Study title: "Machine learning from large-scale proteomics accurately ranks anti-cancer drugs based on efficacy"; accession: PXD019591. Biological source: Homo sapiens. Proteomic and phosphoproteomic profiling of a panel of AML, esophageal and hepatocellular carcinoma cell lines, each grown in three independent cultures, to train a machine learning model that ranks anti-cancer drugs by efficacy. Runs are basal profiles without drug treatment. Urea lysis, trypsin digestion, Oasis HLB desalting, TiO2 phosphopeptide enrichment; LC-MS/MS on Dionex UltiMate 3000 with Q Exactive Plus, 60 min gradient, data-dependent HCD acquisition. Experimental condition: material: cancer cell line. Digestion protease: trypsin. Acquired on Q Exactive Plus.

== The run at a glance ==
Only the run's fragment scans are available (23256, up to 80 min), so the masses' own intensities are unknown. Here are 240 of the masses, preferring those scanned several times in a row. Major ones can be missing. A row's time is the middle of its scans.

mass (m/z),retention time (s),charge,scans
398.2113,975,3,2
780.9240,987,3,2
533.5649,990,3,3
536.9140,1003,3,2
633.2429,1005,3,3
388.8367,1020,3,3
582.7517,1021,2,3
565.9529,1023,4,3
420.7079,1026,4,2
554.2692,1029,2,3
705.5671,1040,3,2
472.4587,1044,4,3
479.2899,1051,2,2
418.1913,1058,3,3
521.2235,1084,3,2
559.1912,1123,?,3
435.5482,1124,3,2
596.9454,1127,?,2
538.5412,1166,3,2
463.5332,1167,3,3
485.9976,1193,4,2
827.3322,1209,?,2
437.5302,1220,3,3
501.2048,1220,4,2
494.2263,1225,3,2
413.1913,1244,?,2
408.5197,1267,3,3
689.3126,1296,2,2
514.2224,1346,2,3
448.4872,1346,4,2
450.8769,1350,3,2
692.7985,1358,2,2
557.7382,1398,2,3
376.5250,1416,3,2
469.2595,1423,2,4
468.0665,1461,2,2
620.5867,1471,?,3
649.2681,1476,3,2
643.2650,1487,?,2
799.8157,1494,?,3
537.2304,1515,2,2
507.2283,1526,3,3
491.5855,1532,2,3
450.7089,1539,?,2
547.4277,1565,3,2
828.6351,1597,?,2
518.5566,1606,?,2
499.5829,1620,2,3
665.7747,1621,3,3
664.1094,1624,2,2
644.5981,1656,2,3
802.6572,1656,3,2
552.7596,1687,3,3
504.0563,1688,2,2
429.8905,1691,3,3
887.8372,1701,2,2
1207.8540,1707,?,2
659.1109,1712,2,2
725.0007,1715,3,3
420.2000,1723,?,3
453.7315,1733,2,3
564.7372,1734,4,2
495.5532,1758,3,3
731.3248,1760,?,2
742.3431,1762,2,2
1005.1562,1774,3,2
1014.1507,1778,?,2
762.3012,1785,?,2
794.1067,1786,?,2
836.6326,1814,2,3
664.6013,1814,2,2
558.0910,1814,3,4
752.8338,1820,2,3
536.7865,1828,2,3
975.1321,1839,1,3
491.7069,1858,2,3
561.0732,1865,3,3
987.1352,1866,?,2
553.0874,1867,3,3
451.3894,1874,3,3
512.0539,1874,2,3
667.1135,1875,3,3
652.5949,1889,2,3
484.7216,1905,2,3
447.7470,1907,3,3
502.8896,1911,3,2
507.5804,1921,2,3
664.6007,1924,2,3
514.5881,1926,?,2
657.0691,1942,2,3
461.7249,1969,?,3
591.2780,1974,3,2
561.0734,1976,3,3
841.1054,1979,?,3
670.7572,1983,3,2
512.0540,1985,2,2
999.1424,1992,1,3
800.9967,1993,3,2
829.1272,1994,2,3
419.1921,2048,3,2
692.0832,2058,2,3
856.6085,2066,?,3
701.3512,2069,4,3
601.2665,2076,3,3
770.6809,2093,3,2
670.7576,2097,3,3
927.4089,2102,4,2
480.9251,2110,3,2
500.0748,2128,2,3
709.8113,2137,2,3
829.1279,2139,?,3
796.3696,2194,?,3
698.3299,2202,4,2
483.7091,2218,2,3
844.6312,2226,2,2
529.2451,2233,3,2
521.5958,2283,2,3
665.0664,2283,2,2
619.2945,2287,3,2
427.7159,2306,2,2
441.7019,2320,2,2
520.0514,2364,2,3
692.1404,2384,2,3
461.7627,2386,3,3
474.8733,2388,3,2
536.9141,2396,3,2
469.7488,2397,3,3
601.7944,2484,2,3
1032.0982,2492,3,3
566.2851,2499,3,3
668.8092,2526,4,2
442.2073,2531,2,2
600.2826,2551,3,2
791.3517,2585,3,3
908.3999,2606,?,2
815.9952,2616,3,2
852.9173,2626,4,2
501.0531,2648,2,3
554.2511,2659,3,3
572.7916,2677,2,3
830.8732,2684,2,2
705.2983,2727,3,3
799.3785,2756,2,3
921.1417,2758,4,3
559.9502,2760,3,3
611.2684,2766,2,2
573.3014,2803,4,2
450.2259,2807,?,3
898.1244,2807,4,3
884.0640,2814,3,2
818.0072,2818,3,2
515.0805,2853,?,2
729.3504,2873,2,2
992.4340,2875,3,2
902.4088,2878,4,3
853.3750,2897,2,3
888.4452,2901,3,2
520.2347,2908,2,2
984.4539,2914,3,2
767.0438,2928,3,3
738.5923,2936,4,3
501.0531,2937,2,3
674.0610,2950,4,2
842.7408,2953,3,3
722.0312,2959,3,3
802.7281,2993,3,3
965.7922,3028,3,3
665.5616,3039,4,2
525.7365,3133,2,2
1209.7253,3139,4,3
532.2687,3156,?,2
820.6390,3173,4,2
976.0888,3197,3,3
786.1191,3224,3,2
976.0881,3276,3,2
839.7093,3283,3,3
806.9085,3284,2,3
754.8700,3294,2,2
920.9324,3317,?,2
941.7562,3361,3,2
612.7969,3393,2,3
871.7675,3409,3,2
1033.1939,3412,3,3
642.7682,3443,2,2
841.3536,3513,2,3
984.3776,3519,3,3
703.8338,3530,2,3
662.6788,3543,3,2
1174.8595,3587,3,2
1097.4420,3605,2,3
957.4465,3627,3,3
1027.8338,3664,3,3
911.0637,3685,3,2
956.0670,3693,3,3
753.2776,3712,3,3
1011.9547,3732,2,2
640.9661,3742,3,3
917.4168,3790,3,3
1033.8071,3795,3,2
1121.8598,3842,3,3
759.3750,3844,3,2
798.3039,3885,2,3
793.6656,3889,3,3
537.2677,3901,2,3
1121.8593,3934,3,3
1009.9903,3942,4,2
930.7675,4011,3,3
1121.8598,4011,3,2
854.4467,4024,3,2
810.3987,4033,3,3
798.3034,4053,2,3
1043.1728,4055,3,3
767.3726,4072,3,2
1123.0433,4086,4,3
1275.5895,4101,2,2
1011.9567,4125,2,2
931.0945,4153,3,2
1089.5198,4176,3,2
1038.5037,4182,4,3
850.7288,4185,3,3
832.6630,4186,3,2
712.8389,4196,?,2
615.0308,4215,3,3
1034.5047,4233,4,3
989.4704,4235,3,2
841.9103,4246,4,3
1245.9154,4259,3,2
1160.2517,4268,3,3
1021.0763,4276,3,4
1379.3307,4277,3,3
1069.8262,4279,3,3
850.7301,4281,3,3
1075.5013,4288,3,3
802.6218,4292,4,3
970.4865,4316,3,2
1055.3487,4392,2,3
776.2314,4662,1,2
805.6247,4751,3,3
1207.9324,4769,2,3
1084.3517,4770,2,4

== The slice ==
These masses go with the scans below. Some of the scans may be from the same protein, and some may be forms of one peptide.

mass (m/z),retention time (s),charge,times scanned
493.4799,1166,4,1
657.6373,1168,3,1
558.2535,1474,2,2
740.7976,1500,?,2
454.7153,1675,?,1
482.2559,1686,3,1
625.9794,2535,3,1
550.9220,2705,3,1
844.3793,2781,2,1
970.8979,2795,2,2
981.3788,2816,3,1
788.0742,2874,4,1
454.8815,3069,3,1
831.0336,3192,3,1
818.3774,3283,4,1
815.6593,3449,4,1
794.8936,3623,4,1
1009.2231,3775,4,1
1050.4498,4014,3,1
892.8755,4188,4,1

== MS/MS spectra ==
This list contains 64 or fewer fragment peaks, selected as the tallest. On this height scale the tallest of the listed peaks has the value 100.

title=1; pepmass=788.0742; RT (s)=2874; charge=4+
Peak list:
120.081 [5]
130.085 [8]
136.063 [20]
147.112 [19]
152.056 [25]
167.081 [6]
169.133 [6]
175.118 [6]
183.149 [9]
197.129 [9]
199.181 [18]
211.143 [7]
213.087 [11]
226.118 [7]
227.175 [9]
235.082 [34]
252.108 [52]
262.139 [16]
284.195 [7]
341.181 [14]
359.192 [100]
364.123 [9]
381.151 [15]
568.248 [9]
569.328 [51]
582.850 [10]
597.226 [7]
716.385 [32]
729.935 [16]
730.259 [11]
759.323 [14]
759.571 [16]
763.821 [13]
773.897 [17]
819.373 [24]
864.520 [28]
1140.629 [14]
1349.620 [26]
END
Proposed peptides: {"NHETDGGS[+79.9663]AHGDDDDDGPHFEPVVPLPDK": 0.85, "NHET[+79.9663]DGGSAHGDDDDDGPHFEPVVPLPDK": 0.05}
The doubt is over which residue is modified.
Protein: E3 SUMO-protein ligase RanBP2 (RANBP2, P49792)
Labelled peaks under the best match:
120.08: Imm-F
130.09: y1-NH3
147.11: y1
169.13: internal PV-CO
183.15: internal PL-CO
197.13: internal PV
211.14: internal PL
213.09: internal PD
235.08: b2-NH3
252.11: b2
262.14: y2
341.18: y3-H2O
359.19: y3
364.12: b3-NH3
381.15: b3
569.33: y5
597.23: b5
716.39: y13²⁺
773.90: y14²⁺
864.52: y8
1140.63: y10

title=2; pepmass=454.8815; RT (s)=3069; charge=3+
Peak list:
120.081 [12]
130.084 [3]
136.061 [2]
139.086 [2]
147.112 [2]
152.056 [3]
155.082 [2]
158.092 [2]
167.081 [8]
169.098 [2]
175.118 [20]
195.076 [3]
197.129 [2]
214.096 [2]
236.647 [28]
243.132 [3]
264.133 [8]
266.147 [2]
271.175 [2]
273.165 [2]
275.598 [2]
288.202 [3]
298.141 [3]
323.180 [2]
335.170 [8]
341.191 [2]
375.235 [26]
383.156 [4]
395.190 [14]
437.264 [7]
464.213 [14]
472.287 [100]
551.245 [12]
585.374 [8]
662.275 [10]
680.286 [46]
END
Proposed peptides: {"SES[+79.9663]PPAELPSLR": 0.75, "S[+79.9663]ESPPAELPSLR": 0.20}
The doubt is over which residue is modified.
Protein: E3 ubiquitin-protein ligase TRIP12 (TRIP12, Q14669)
Labelled peaks under the best match:
158.09: y1-NH3
169.10: internal PA
175.12: y1
236.65: y4²⁺
243.13: internal EL
266.15: internal PPA
271.18: y2-NH3
288.20: y2
298.14: internal PAE
375.24: y3
383.16: b4-H3PO4
395.19: internal PPAE
472.29: y4
551.25: b6-H3PO4
585.37: y5
680.29: b7-H3PO4

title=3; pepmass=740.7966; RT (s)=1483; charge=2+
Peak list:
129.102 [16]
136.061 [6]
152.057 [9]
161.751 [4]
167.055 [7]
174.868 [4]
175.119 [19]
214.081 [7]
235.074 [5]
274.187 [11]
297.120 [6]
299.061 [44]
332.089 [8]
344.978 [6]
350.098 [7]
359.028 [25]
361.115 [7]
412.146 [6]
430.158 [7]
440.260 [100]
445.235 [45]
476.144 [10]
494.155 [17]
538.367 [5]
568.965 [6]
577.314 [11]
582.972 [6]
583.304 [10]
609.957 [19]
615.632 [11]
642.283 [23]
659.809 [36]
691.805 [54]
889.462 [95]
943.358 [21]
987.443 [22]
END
Proposed peptides: {"SGSM[+15.9949]DPSGAHPS[+79.9663]VR": 0.90}
Protein: KH domain-containing, RNA-binding, signal transduction-associated protein 1 (KHDRBS1, Q07666)
Labelled peaks:
175.12: y1
214.08: b3-H2O
235.07: internal SM[+15.9949]
274.19: y2
361.12: b4-H2O
430.16: b5-CH4SO
440.26: y4-H3PO4
445.24: y9-H3PO4²⁺
476.14: b5-H2O
494.16: b5
577.31: y5-H3PO4
691.81: precursor-H3PO4²⁺
889.46: y9-H3PO4
943.36: b10
987.44: y9

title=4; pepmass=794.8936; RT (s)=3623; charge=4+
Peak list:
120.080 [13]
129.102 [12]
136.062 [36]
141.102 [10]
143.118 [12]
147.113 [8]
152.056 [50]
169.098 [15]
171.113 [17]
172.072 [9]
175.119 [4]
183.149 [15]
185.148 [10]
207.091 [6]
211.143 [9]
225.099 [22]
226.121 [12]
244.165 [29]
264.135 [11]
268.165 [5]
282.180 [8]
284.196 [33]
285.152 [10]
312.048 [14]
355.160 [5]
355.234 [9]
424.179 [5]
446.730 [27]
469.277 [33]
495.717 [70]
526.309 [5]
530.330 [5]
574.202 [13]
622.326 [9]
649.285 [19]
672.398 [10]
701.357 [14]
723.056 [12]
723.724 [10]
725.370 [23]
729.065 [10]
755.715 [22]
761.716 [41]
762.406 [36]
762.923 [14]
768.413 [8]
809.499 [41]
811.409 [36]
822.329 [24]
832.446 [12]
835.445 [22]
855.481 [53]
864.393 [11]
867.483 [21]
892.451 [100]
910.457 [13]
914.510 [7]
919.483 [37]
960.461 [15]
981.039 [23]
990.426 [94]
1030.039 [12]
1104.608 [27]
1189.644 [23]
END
Proposed peptides: {"GLLAQGLRPES[+79.9663]PPPAGPLLNGAPAGES[+79.9663]PQPK": 0.90}
Protein: Protein Niban 2 (NIBAN2, Q96TA1)
Labelled peaks:
129.10: y1-H2O
141.10: internal PA-CO
143.12: a2
147.11: y1
169.10: internal PA
171.11: b2
172.07: internal NG
183.15: internal PL-CO
211.14: internal PL
226.12: internal PQ
244.17: y2
268.17: internal GPL
284.20: b3
355.16: internal PAGE
355.23: b4
446.73: y9-H3PO4²⁺
469.28: y4
495.72: y9²⁺
809.50: b8
811.41: b16²⁺
867.48: b18-H3PO4²⁺
892.45: y9-H3PO4
990.43: y9
1030.04: b20²⁺
1104.61: b11-H3PO4

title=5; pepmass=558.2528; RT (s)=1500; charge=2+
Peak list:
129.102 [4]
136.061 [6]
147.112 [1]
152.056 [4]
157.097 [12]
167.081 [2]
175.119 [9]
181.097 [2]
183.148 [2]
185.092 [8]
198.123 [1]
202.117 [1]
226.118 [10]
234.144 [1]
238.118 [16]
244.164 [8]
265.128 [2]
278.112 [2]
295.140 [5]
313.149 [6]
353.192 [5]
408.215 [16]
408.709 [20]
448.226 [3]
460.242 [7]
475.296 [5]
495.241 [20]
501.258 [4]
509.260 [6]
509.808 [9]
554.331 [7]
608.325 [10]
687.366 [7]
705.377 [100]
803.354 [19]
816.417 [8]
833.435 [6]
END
Proposed peptides: {"SPQPLGGS[+79.9663]HR": 0.99}
Protein: Linker for activation of T-cells family member 1 (LAT, O43561)
Labelled peaks:
157.10: a2
167.08: b2-H2O
175.12: y1
185.09: b2
198.12: internal PQ-CO
226.12: internal PQ
295.14: b3-H2O
313.15: b3
353.19: y7-H3PO4²⁺
495.24: y5-H3PO4
509.26: precursor-H3PO4²⁺
608.33: y6-H3PO4
705.38: y7-H3PO4
803.35: y7
833.44: y8-H3PO4

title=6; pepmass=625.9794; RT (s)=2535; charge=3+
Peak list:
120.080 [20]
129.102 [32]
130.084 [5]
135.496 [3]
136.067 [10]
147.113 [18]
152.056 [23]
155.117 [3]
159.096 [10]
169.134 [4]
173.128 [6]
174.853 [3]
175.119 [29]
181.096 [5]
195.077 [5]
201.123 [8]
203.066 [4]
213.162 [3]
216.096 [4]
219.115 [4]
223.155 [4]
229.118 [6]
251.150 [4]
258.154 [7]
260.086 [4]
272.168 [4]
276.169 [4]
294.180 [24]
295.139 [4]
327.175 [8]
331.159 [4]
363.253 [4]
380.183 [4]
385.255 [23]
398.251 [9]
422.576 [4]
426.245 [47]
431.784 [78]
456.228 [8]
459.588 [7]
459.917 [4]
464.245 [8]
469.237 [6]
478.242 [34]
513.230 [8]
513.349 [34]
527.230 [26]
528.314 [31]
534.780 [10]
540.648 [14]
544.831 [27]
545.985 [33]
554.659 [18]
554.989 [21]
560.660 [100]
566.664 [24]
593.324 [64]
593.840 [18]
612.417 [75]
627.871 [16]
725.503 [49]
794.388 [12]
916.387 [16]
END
Proposed peptides: {"RTS[+79.9663]VPS[+79.9663]PEHLVKPLR": 0.95}
Protein: Isoform 6 of DENN domain-containing protein 1A (DENND1A, Q8TEH3-6) (or a close relative)
Labelled peaks:
175.12: y1
223.16: internal HL-CO
251.15: internal HL
258.15: b2
327.18: b3-H3PO4
363.25: y6²⁺
385.26: y3
426.25: b4-H3PO4
431.78: y7²⁺
513.35: y4
527.23: b9-H3PO4²⁺
544.83: y9²⁺
593.32: precursor-H3PO4³⁺
612.42: y5
627.87: y11-H3PO4²⁺
725.50: y6
916.39: b8-H3PO4

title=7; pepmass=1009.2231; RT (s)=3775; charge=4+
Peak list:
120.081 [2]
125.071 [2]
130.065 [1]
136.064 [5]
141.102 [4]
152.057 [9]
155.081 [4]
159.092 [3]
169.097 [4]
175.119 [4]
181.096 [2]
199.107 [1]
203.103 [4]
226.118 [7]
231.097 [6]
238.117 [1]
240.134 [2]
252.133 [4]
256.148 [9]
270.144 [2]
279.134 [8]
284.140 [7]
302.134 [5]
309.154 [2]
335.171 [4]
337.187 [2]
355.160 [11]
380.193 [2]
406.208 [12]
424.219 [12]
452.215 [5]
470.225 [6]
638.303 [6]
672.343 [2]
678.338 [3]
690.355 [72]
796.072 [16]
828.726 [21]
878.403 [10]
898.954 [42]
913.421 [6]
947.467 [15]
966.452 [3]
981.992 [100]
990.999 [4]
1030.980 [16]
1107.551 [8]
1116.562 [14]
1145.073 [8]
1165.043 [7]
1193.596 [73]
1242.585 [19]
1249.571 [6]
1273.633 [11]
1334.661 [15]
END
Proposed peptides: {"TEAPAPASSTPQEPWPGPTAPS[+79.9663]PTSRPPWAVDPAFAER": 0.90}
Protein: PDZ and LIM domain protein 7 (PDLIM7, Q9NR12)
Labelled peaks:
120.08: Imm-F
141.10: internal AP-CO
155.08: internal PG
159.09: Imm-W
169.10: internal AP
175.12: y1
181.10: internal TP-H2O
199.11: internal TP
203.10: a2
226.12: internal PQ
231.10: b2
240.13: internal APA
252.13: internal PGP
270.14: internal PTA
284.14: internal PW
302.13: b3
337.19: internal APAP
355.16: internal PQE
424.22: internal PAPAS
452.22: b5-H2O
470.23: b5
672.34: y6-H2O
678.34: y12²⁺
690.36: y6
828.73: y23³⁺
898.95: y16²⁺
913.42: b10
981.99: y18-H3PO4²⁺
1030.98: y18²⁺
1116.56: y21-H3PO4²⁺
1145.07: y22-H3PO4²⁺
1193.60: y23-H3PO4²⁺
1242.59: y23²⁺
1249.57: b13-H2O

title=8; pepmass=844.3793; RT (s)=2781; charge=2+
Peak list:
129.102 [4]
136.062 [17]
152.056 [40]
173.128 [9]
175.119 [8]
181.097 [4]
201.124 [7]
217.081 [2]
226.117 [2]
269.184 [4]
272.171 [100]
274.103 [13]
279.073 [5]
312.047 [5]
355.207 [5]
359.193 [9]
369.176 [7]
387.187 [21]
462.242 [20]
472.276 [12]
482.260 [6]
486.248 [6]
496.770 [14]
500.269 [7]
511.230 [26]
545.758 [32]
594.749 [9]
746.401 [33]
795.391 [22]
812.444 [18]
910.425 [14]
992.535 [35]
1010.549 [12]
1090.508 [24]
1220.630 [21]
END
Proposed peptides: {"ISEGLPT[+79.9663]PTKMT[+79.9663]PR": 0.99}
Protein: Retinoblastoma-associated protein (RB1, P06400)
Labelled peaks:
173.13: a2
175.12: y1
201.12: b2
217.08: internal SE
272.17: y2
274.10: internal SEG
279.07: internal PT[+79.9663]
355.21: y3-H3PO4
359.19: a4
369.18: b4-H2O
387.19: b4
472.28: a5
482.26: b5-H2O
486.25: y4-H3PO4
500.27: b5
545.76: y9-H3PO4²⁺
594.75: y9²⁺
795.39: precursor-H3PO4²⁺
812.44: y7-H3PO4
910.43: y7
1090.51: y9-H3PO4

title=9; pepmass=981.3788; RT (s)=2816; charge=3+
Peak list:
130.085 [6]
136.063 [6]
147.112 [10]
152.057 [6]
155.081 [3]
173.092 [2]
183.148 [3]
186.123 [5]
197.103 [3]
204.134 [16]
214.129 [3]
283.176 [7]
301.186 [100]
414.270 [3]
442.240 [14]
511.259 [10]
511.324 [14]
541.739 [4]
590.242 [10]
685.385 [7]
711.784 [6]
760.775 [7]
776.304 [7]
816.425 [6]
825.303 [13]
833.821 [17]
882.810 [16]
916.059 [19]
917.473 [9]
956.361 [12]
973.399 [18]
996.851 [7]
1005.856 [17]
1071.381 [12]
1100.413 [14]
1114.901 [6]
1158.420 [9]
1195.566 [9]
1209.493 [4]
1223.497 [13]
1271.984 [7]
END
Proposed peptides: {"GRLDS[+79.9663]SEMDHS[+79.9663]ENEDYTMSSPLPGK": 0.75, "GRLDSS[+79.9663]EMDHS[+79.9663]ENEDYTMSSPLPGK": 0.20}
The doubt is over which residue is modified.
Protein: Sister chromatid cohesion protein PDS5 homolog B (PDS5B, Q9NTI5)
Labelled peaks under the best match:
130.09: y1-NH3
147.11: y1
155.08: internal PG
186.12: y2-H2O
197.10: b2-NH3
204.13: y2
214.13: b2
283.18: y3-H2O
301.19: y3
414.27: y4
442.24: b4
511.26: b5-H3PO4
511.32: y5
685.39: y7
760.78: b13-H3PO4²⁺
816.43: y8
882.81: b15-H3PO4²⁺
917.47: y9
956.36: b8
973.40: b9-H3PO4
1071.38: b9
1195.57: y11

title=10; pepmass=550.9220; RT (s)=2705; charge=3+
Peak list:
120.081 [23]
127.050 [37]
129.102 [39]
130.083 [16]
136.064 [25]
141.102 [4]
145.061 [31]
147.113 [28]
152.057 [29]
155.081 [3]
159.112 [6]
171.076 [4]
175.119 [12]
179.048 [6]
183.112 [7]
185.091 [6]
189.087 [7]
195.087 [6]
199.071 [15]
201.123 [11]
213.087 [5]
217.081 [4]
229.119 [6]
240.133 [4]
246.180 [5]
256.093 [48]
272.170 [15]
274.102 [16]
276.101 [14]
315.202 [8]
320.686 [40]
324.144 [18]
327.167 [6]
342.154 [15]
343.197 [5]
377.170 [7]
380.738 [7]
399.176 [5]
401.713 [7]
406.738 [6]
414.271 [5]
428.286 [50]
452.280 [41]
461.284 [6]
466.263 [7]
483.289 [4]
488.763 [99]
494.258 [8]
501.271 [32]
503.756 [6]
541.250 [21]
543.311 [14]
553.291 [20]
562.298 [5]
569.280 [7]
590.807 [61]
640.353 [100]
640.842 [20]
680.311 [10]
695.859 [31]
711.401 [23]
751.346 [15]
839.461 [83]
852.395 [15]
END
Proposed peptides: not identified

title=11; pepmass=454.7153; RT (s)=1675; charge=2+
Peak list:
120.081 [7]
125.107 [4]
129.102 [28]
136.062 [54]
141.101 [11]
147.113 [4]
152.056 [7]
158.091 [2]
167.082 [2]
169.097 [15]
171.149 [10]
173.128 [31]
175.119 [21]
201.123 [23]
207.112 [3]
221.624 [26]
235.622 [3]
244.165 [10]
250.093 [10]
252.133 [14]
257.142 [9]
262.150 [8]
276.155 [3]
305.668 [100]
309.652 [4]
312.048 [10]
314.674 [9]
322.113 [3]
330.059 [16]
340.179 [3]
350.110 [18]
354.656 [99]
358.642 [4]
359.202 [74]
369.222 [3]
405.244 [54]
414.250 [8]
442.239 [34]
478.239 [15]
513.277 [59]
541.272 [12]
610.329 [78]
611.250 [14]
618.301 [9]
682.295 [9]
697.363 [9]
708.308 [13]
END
Proposed peptides: {"LSPAT[+79.9663]PSR": 0.99}
Protein: ATPase MORC2 (MORC2, Q9Y6X9)
Labelled peaks:
141.10: internal PA-CO
158.09: y1-NH3
169.10: internal PA
173.13: a2
175.12: y1
201.12: b2
221.62: y4-H3PO4²⁺
257.14: y5-H3PO4²⁺
262.15: y2
305.67: y6-H3PO4²⁺
350.11: internal PAT[+79.9663]
354.66: y6²⁺
359.20: y3
442.24: y4-H3PO4
513.28: y5-H3PO4
610.33: y6-H3PO4
611.25: y5
697.36: y7-H3PO4
708.31: y6

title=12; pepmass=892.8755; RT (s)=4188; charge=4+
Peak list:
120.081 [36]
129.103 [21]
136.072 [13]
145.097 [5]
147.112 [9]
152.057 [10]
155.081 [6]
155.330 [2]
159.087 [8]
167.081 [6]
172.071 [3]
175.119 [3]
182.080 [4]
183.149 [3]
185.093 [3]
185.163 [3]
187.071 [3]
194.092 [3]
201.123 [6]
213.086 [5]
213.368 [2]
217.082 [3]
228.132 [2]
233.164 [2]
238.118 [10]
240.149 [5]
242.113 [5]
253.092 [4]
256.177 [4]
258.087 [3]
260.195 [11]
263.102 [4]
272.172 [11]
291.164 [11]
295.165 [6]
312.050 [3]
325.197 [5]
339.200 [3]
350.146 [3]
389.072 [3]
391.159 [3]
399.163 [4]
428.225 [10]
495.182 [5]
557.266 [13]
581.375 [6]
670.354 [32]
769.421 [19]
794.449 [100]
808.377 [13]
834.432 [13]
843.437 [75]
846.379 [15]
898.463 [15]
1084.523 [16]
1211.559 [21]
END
Proposed peptides: {"AT[+79.9663]SSSNPSS[+79.9663]PAPDWYKDFVTDADAEVLEHSGK": 0.20, "ATSSS[+79.9663]NPSS[+79.9663]PAPDWYKDFVTDADAEVLEHSGK": 0.10, "ATS[+79.9663]SSNPSS[+79.9663]PAPDWYKDFVTDADAEVLEHSGK": 0.10, "ATSSSNPS[+79.9663]S[+79.9663]PAPDWYKDFVTDADAEVLEHSGK": 0.10, "none of these": 0.50}
The doubt is over which residue is modified.
Protein: Transcriptional regulator ATRX (ATRX, P46100), if the peptide is right
Labelled peaks under the best match:
120.08: Imm-F
129.10: y1-H2O
147.11: y1
155.08: b2-H3PO4
242.11: b3-H3PO4
291.16: y3
399.16: internal PDW
428.23: y4
557.27: y5
670.35: y6
769.42: y7
898.46: y8
1084.52: y10
1211.56: y21²⁺

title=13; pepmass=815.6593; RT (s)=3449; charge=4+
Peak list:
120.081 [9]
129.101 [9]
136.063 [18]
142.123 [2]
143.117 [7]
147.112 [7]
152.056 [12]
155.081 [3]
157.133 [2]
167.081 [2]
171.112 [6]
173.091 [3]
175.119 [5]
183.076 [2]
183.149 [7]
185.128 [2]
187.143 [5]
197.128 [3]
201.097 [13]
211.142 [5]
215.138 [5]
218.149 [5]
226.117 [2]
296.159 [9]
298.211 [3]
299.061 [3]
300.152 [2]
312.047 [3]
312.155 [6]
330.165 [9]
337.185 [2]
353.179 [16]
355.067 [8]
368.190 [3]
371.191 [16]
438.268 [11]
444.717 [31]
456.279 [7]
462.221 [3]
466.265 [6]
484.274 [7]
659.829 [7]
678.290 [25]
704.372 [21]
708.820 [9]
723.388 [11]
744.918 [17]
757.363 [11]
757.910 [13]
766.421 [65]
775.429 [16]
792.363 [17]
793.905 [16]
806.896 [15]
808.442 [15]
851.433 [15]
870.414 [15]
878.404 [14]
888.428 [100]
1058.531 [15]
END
Proposed peptides: unidentified

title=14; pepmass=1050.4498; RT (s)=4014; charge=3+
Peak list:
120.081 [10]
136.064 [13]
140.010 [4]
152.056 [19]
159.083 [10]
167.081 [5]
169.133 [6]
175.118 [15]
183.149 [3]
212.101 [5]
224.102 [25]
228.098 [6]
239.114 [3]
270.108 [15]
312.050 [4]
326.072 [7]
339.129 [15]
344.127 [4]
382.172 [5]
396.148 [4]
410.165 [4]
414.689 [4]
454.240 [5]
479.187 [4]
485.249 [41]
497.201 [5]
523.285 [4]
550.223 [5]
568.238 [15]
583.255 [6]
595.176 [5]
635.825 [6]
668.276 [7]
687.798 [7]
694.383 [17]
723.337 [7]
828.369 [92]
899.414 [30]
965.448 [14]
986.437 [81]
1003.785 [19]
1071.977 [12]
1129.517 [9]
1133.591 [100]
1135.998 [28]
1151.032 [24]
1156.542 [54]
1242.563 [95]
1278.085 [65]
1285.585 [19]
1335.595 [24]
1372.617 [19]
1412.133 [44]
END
Proposed peptides: {"TGS[+79.9663]PGDAPERPPLC[+57.0215]DFSEGLSAPMDFYR": 0.85, "T[+79.9663]GSPGDAPERPPLC[+57.0215]DFSEGLSAPMDFYR": 0.05}
The doubt is over which residue is modified.
Protein: Pleckstrin homology domain-containing family M member 2 (PLEKHM2, Q8IWE5)
Labelled peaks under the best match:
120.08: Imm-F
175.12: y1
228.10: b3-H3PO4
270.11: internal PGD
326.07: b3
344.13: internal PMD
382.17: b5-H3PO4
414.69: y6²⁺
454.24: internal APER
485.25: y3
497.20: b6-H3PO4
568.24: b7-H3PO4
583.26: y4-NH3
595.18: b6
828.37: y6
899.41: y7
986.44: y8
1129.52: y19²⁺
1156.54: y10
1242.56: y21²⁺
1278.09: y22²⁺
1285.59: y11
1335.60: y23²⁺
1372.62: y12

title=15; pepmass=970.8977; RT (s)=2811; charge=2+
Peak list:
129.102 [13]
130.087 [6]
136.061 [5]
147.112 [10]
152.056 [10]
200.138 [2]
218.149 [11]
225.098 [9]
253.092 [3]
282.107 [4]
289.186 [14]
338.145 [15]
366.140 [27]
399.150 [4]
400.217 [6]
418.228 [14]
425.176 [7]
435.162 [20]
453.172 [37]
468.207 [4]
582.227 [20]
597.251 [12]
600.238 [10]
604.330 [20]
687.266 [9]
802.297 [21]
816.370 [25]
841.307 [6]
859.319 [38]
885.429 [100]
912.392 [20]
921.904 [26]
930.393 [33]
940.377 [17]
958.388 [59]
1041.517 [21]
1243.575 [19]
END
Proposed peptides: {"[+42.0106]-ADHSFSDGVPS[+79.9663]DSVEAAK": 0.98}
Protein: Nucleosome assembly protein 1-like 4 (NAP1L4, Q99733)
Labelled peaks:
129.10: y1-H2O
130.09: y1-NH3
147.11: y1
200.14: y2-H2O
218.15: y2
225.10: internal HS
253.09: internal DH
289.19: y3
338.15: a3
366.14: b3
400.22: y4-H2O
418.23: y4
425.18: a4
435.16: b4-H2O
453.17: b4
582.23: b5-H2O
600.24: b5
604.33: y6
687.27: b6
802.30: b7
841.31: b8-H2O
859.32: b8
885.43: y9-H3PO4
921.90: precursor-H3PO4²⁺
930.39: a9
940.38: b9-H2O
958.39: b9
1041.52: y11-H3PO4
1243.58: y13-H3PO4

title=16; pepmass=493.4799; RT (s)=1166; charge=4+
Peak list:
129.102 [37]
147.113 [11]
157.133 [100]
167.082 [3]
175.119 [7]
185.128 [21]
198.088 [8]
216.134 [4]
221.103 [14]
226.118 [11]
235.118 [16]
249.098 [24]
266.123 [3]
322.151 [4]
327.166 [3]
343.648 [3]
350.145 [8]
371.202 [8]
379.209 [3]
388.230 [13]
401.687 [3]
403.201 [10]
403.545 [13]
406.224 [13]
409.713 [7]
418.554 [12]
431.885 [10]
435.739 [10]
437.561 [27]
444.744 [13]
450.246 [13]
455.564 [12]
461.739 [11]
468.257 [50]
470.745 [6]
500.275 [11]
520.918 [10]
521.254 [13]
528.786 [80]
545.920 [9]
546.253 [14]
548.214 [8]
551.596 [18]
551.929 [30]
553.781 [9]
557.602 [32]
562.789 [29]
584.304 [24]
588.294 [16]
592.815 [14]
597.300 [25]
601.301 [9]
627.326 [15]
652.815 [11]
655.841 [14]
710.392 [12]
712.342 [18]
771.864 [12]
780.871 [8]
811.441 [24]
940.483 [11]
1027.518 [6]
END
Proposed peptides: {"ALQHTES[+79.9663]PSETNKPHSK": 0.98}
Protein: E3 ubiquitin-protein ligase TRIP12 (TRIP12, Q14669)
Labelled peaks:
129.10: y1-H2O
147.11: y1
157.13: a2
185.13: b2
216.13: y2-H2O
226.12: y4-NH3²⁺
322.15: internal PHS
371.20: y3
379.21: internal LQH
406.22: y7²⁺
450.25: b4
461.74: y8-H2O²⁺
468.26: y4
470.75: y8²⁺
553.78: y10-H2O²⁺
562.79: y10²⁺
597.30: y11-H3PO4²⁺
710.39: y6
712.34: y13-H3PO4²⁺
780.87: y14-H3PO4²⁺
811.44: y7
940.48: y8
1027.52: y9

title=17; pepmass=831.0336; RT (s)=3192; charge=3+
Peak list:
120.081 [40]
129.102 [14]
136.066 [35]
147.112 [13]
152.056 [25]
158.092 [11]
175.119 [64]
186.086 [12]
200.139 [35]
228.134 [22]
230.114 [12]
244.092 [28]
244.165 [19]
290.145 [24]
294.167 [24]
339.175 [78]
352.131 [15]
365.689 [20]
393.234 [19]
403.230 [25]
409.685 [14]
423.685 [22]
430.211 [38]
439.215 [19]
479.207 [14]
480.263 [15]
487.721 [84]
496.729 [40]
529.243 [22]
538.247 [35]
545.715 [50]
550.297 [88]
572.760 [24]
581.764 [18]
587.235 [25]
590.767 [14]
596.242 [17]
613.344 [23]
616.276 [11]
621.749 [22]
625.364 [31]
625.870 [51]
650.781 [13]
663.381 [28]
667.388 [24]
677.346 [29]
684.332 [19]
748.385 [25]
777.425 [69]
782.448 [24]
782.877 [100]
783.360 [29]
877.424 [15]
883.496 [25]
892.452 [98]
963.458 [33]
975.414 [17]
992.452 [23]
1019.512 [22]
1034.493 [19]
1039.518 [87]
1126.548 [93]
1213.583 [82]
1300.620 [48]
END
Proposed peptides: {"HRVSS[+79.9663]QAEDTSSSFDNLFIDR": 0.80, "HRVS[+79.9663]SQAEDTSSSFDNLFIDR": 0.20}
The doubt is over which residue is modified.
Protein: DNA-directed RNA polymerase II subunit GRINL1A (POLR2M, P0CAP2)
Labelled peaks under the best match:
120.08: Imm-F
158.09: y1-NH3
175.12: y1
200.14: internal NL-CO
228.13: internal NL
290.15: y2
294.17: b2
339.18: b6-H3PO4²⁺
393.23: b3
403.23: y3
423.69: b7²⁺
439.22: b8-H3PO4²⁺
480.26: b4
496.73: b9-H3PO4²⁺
545.72: b9²⁺
550.30: y4
587.24: b10-H2O²⁺
590.77: b11-H3PO4²⁺
596.24: b10²⁺
663.38: y5
677.35: b6-H3PO4
748.39: b7-H3PO4
777.43: y6
877.42: b8-H3PO4
892.45: y7
992.45: b9-H3PO4
1039.52: y8
1126.55: y9
1213.58: y10
1300.62: y11

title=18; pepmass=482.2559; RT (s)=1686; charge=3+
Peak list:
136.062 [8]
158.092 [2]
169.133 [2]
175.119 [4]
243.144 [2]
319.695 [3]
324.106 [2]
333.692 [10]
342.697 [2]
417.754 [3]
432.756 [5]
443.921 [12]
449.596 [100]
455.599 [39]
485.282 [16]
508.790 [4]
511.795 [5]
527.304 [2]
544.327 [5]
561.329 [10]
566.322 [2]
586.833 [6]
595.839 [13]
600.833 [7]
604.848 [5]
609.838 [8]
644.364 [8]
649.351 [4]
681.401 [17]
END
Proposed peptides: {"RS[+79.9663]VGQRPVPGVGR": 0.99}
Protein: Unconventional myosin-If (MYO1F, O00160)
Labelled peaks:
158.09: y1-NH3
175.12: y1
243.14: y5²⁺
324.11: b2
333.69: b6-H3PO4²⁺
449.60: precursor-H3PO4³⁺
485.28: y5
508.79: b10-H3PO4²⁺
511.80: y10²⁺
561.33: y11²⁺
586.83: b12-H3PO4²⁺
595.84: y12-H3PO4²⁺
681.40: y7

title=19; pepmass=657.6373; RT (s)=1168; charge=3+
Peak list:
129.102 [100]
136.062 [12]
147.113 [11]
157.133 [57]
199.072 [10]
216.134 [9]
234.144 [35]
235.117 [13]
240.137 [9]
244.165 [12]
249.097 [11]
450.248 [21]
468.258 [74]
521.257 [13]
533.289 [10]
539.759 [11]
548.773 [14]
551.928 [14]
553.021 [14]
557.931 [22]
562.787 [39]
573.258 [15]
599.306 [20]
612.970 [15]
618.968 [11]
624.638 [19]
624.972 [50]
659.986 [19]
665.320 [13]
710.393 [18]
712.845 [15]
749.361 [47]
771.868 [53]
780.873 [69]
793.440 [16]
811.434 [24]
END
Same neutral mass as scan 16, at another charge and at about the same time. Shared peaks include that scan's b4, y1, y4, y6, y7 and y10²⁺.
Proposed peptides: {"ALQHTES[+79.9663]PSETNKPHSK": 0.90, "ALQHT[+79.9663]ESPSETNKPHSK": 0.10}
The doubt is over which residue is modified.
Protein: E3 ubiquitin-protein ligase TRIP12 (TRIP12, Q14669)
Labelled peaks under the best match:
129.10: y1-H2O
147.11: y1
157.13: a2
216.13: y2-H2O
234.14: y2
235.12: internal PH
450.25: b4
468.26: y4
533.29: b5-H2O
562.79: y10²⁺
624.97: precursor-H3PO4³⁺
710.39: y6
749.36: b7-H3PO4
780.87: y14-H3PO4²⁺
793.44: y7-H2O
811.43: y7

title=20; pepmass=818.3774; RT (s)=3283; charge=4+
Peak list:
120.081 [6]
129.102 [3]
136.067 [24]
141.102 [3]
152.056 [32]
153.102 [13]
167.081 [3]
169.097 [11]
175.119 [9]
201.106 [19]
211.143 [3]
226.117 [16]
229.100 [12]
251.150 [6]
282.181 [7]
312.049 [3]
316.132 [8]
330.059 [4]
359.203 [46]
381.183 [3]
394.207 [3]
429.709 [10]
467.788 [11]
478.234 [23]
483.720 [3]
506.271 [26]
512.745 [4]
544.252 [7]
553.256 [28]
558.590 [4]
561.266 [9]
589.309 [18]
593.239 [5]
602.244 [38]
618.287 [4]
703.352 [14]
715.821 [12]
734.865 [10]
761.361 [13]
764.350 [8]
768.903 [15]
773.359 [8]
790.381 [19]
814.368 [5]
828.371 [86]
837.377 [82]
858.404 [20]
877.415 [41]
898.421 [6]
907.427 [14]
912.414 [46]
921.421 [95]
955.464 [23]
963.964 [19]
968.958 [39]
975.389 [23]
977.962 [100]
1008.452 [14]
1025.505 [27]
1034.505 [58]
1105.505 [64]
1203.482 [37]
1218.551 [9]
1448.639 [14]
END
Proposed peptides: {"ENDEDDVHQRPLPQPALLPMSSNT[+79.9663]FPSR": 0.98}
Protein: Lymphocyte cytosolic protein 2 (LCP2, Q13094)
Labelled peaks:
120.08: Imm-F
141.10: internal PA-CO
169.10: internal PA
175.12: y1
201.11: internal PM-CO
211.14: internal PL
226.12: internal PQ
229.10: internal PM
282.18: internal PAL
316.13: internal PMS
359.20: y3
394.21: internal PQPA
506.27: y4
553.26: y10-H3PO4²⁺
558.59: b14³⁺
589.31: y5-H3PO4
593.24: y10-H2O²⁺
602.24: y10²⁺
703.35: y6-H3PO4
715.82: b12-H2O²⁺
790.38: y7-H3PO4
828.37: b14-H2O²⁺
837.38: b14²⁺
877.42: y8-H3PO4
912.41: b16-H2O²⁺
921.42: b16²⁺
968.96: b17-H2O²⁺
975.39: y8
977.96: b17²⁺
1008.45: y9-H3PO4
1025.51: b18-H2O²⁺
1034.51: b18²⁺
1105.51: y10-H3PO4
1203.48: y10
1448.64: b12

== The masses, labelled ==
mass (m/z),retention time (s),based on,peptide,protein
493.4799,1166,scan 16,ALQHTES[+79.9663]PSETNKPHSK,TRIP12
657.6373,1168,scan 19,ALQHTES[+79.9663]PSETNKPHSK (site uncertain),TRIP12
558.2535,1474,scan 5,SPQPLGGS[+79.9663]HR,LAT
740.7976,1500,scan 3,SGSM[+15.9949]DPSGAHPS[+79.9663]VR,KHDRBS1
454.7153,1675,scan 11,LSPAT[+79.9663]PSR,MORC2
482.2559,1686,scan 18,RS[+79.9663]VGQRPVPGVGR,MYO1F
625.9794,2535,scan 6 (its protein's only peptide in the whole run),RTS[+79.9663]VPS[+79.9663]PEHLVKPLR,DENND1A (or a close relative) (rests on one peptide)
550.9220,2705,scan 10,unknown,-
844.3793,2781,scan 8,ISEGLPT[+79.9663]PTKMT[+79.9663]PR,RB1
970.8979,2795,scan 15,[+42.0106]-ADHSFSDGVPS[+79.9663]DSVEAAK,NAP1L4
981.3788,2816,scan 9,GRLDS[+79.9663]SEMDHS[+79.9663]ENEDYTMSSPLPGK (site uncertain),PDS5B
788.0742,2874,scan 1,NHETDGGS[+79.9663]AHGDDDDDGPHFEPVVPLPDK (site uncertain),RANBP2
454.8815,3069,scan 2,SES[+79.9663]PPAELPSLR (site uncertain),TRIP12
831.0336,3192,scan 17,HRVSS[+79.9663]QAEDTSSSFDNLFIDR (site uncertain),POLR2M
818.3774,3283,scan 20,ENDEDDVHQRPLPQPALLPMSSNT[+79.9663]FPSR,LCP2
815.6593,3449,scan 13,unknown,-
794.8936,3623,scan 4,GLLAQGLRPES[+79.9663]PPPAGPLLNGAPAGES[+79.9663]PQPK,NIBAN2
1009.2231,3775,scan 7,TEAPAPASSTPQEPWPGPTAPS[+79.9663]PTSRPPWAVDPAFAER,PDLIM7
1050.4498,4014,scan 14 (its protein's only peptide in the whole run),TGS[+79.9663]PGDAPERPPLC[+57.0215]DFSEGLSAPMDFYR (site uncertain),PLEKHM2 (rests on one peptide)
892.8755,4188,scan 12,AT[+79.9663]SSSNPSS[+79.9663]PAPDWYKDFVTDADAEVLEHSGK (only a guess),"ATRX, if the peptide is right"

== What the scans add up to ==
- Scans 2, 16 and 19: 2 peptides of E3 ubiquitin-protein ligase TRIP12 (TRIP12, Q14669). These scans cover residues 94-110 and 310-321 of its 1992 residues.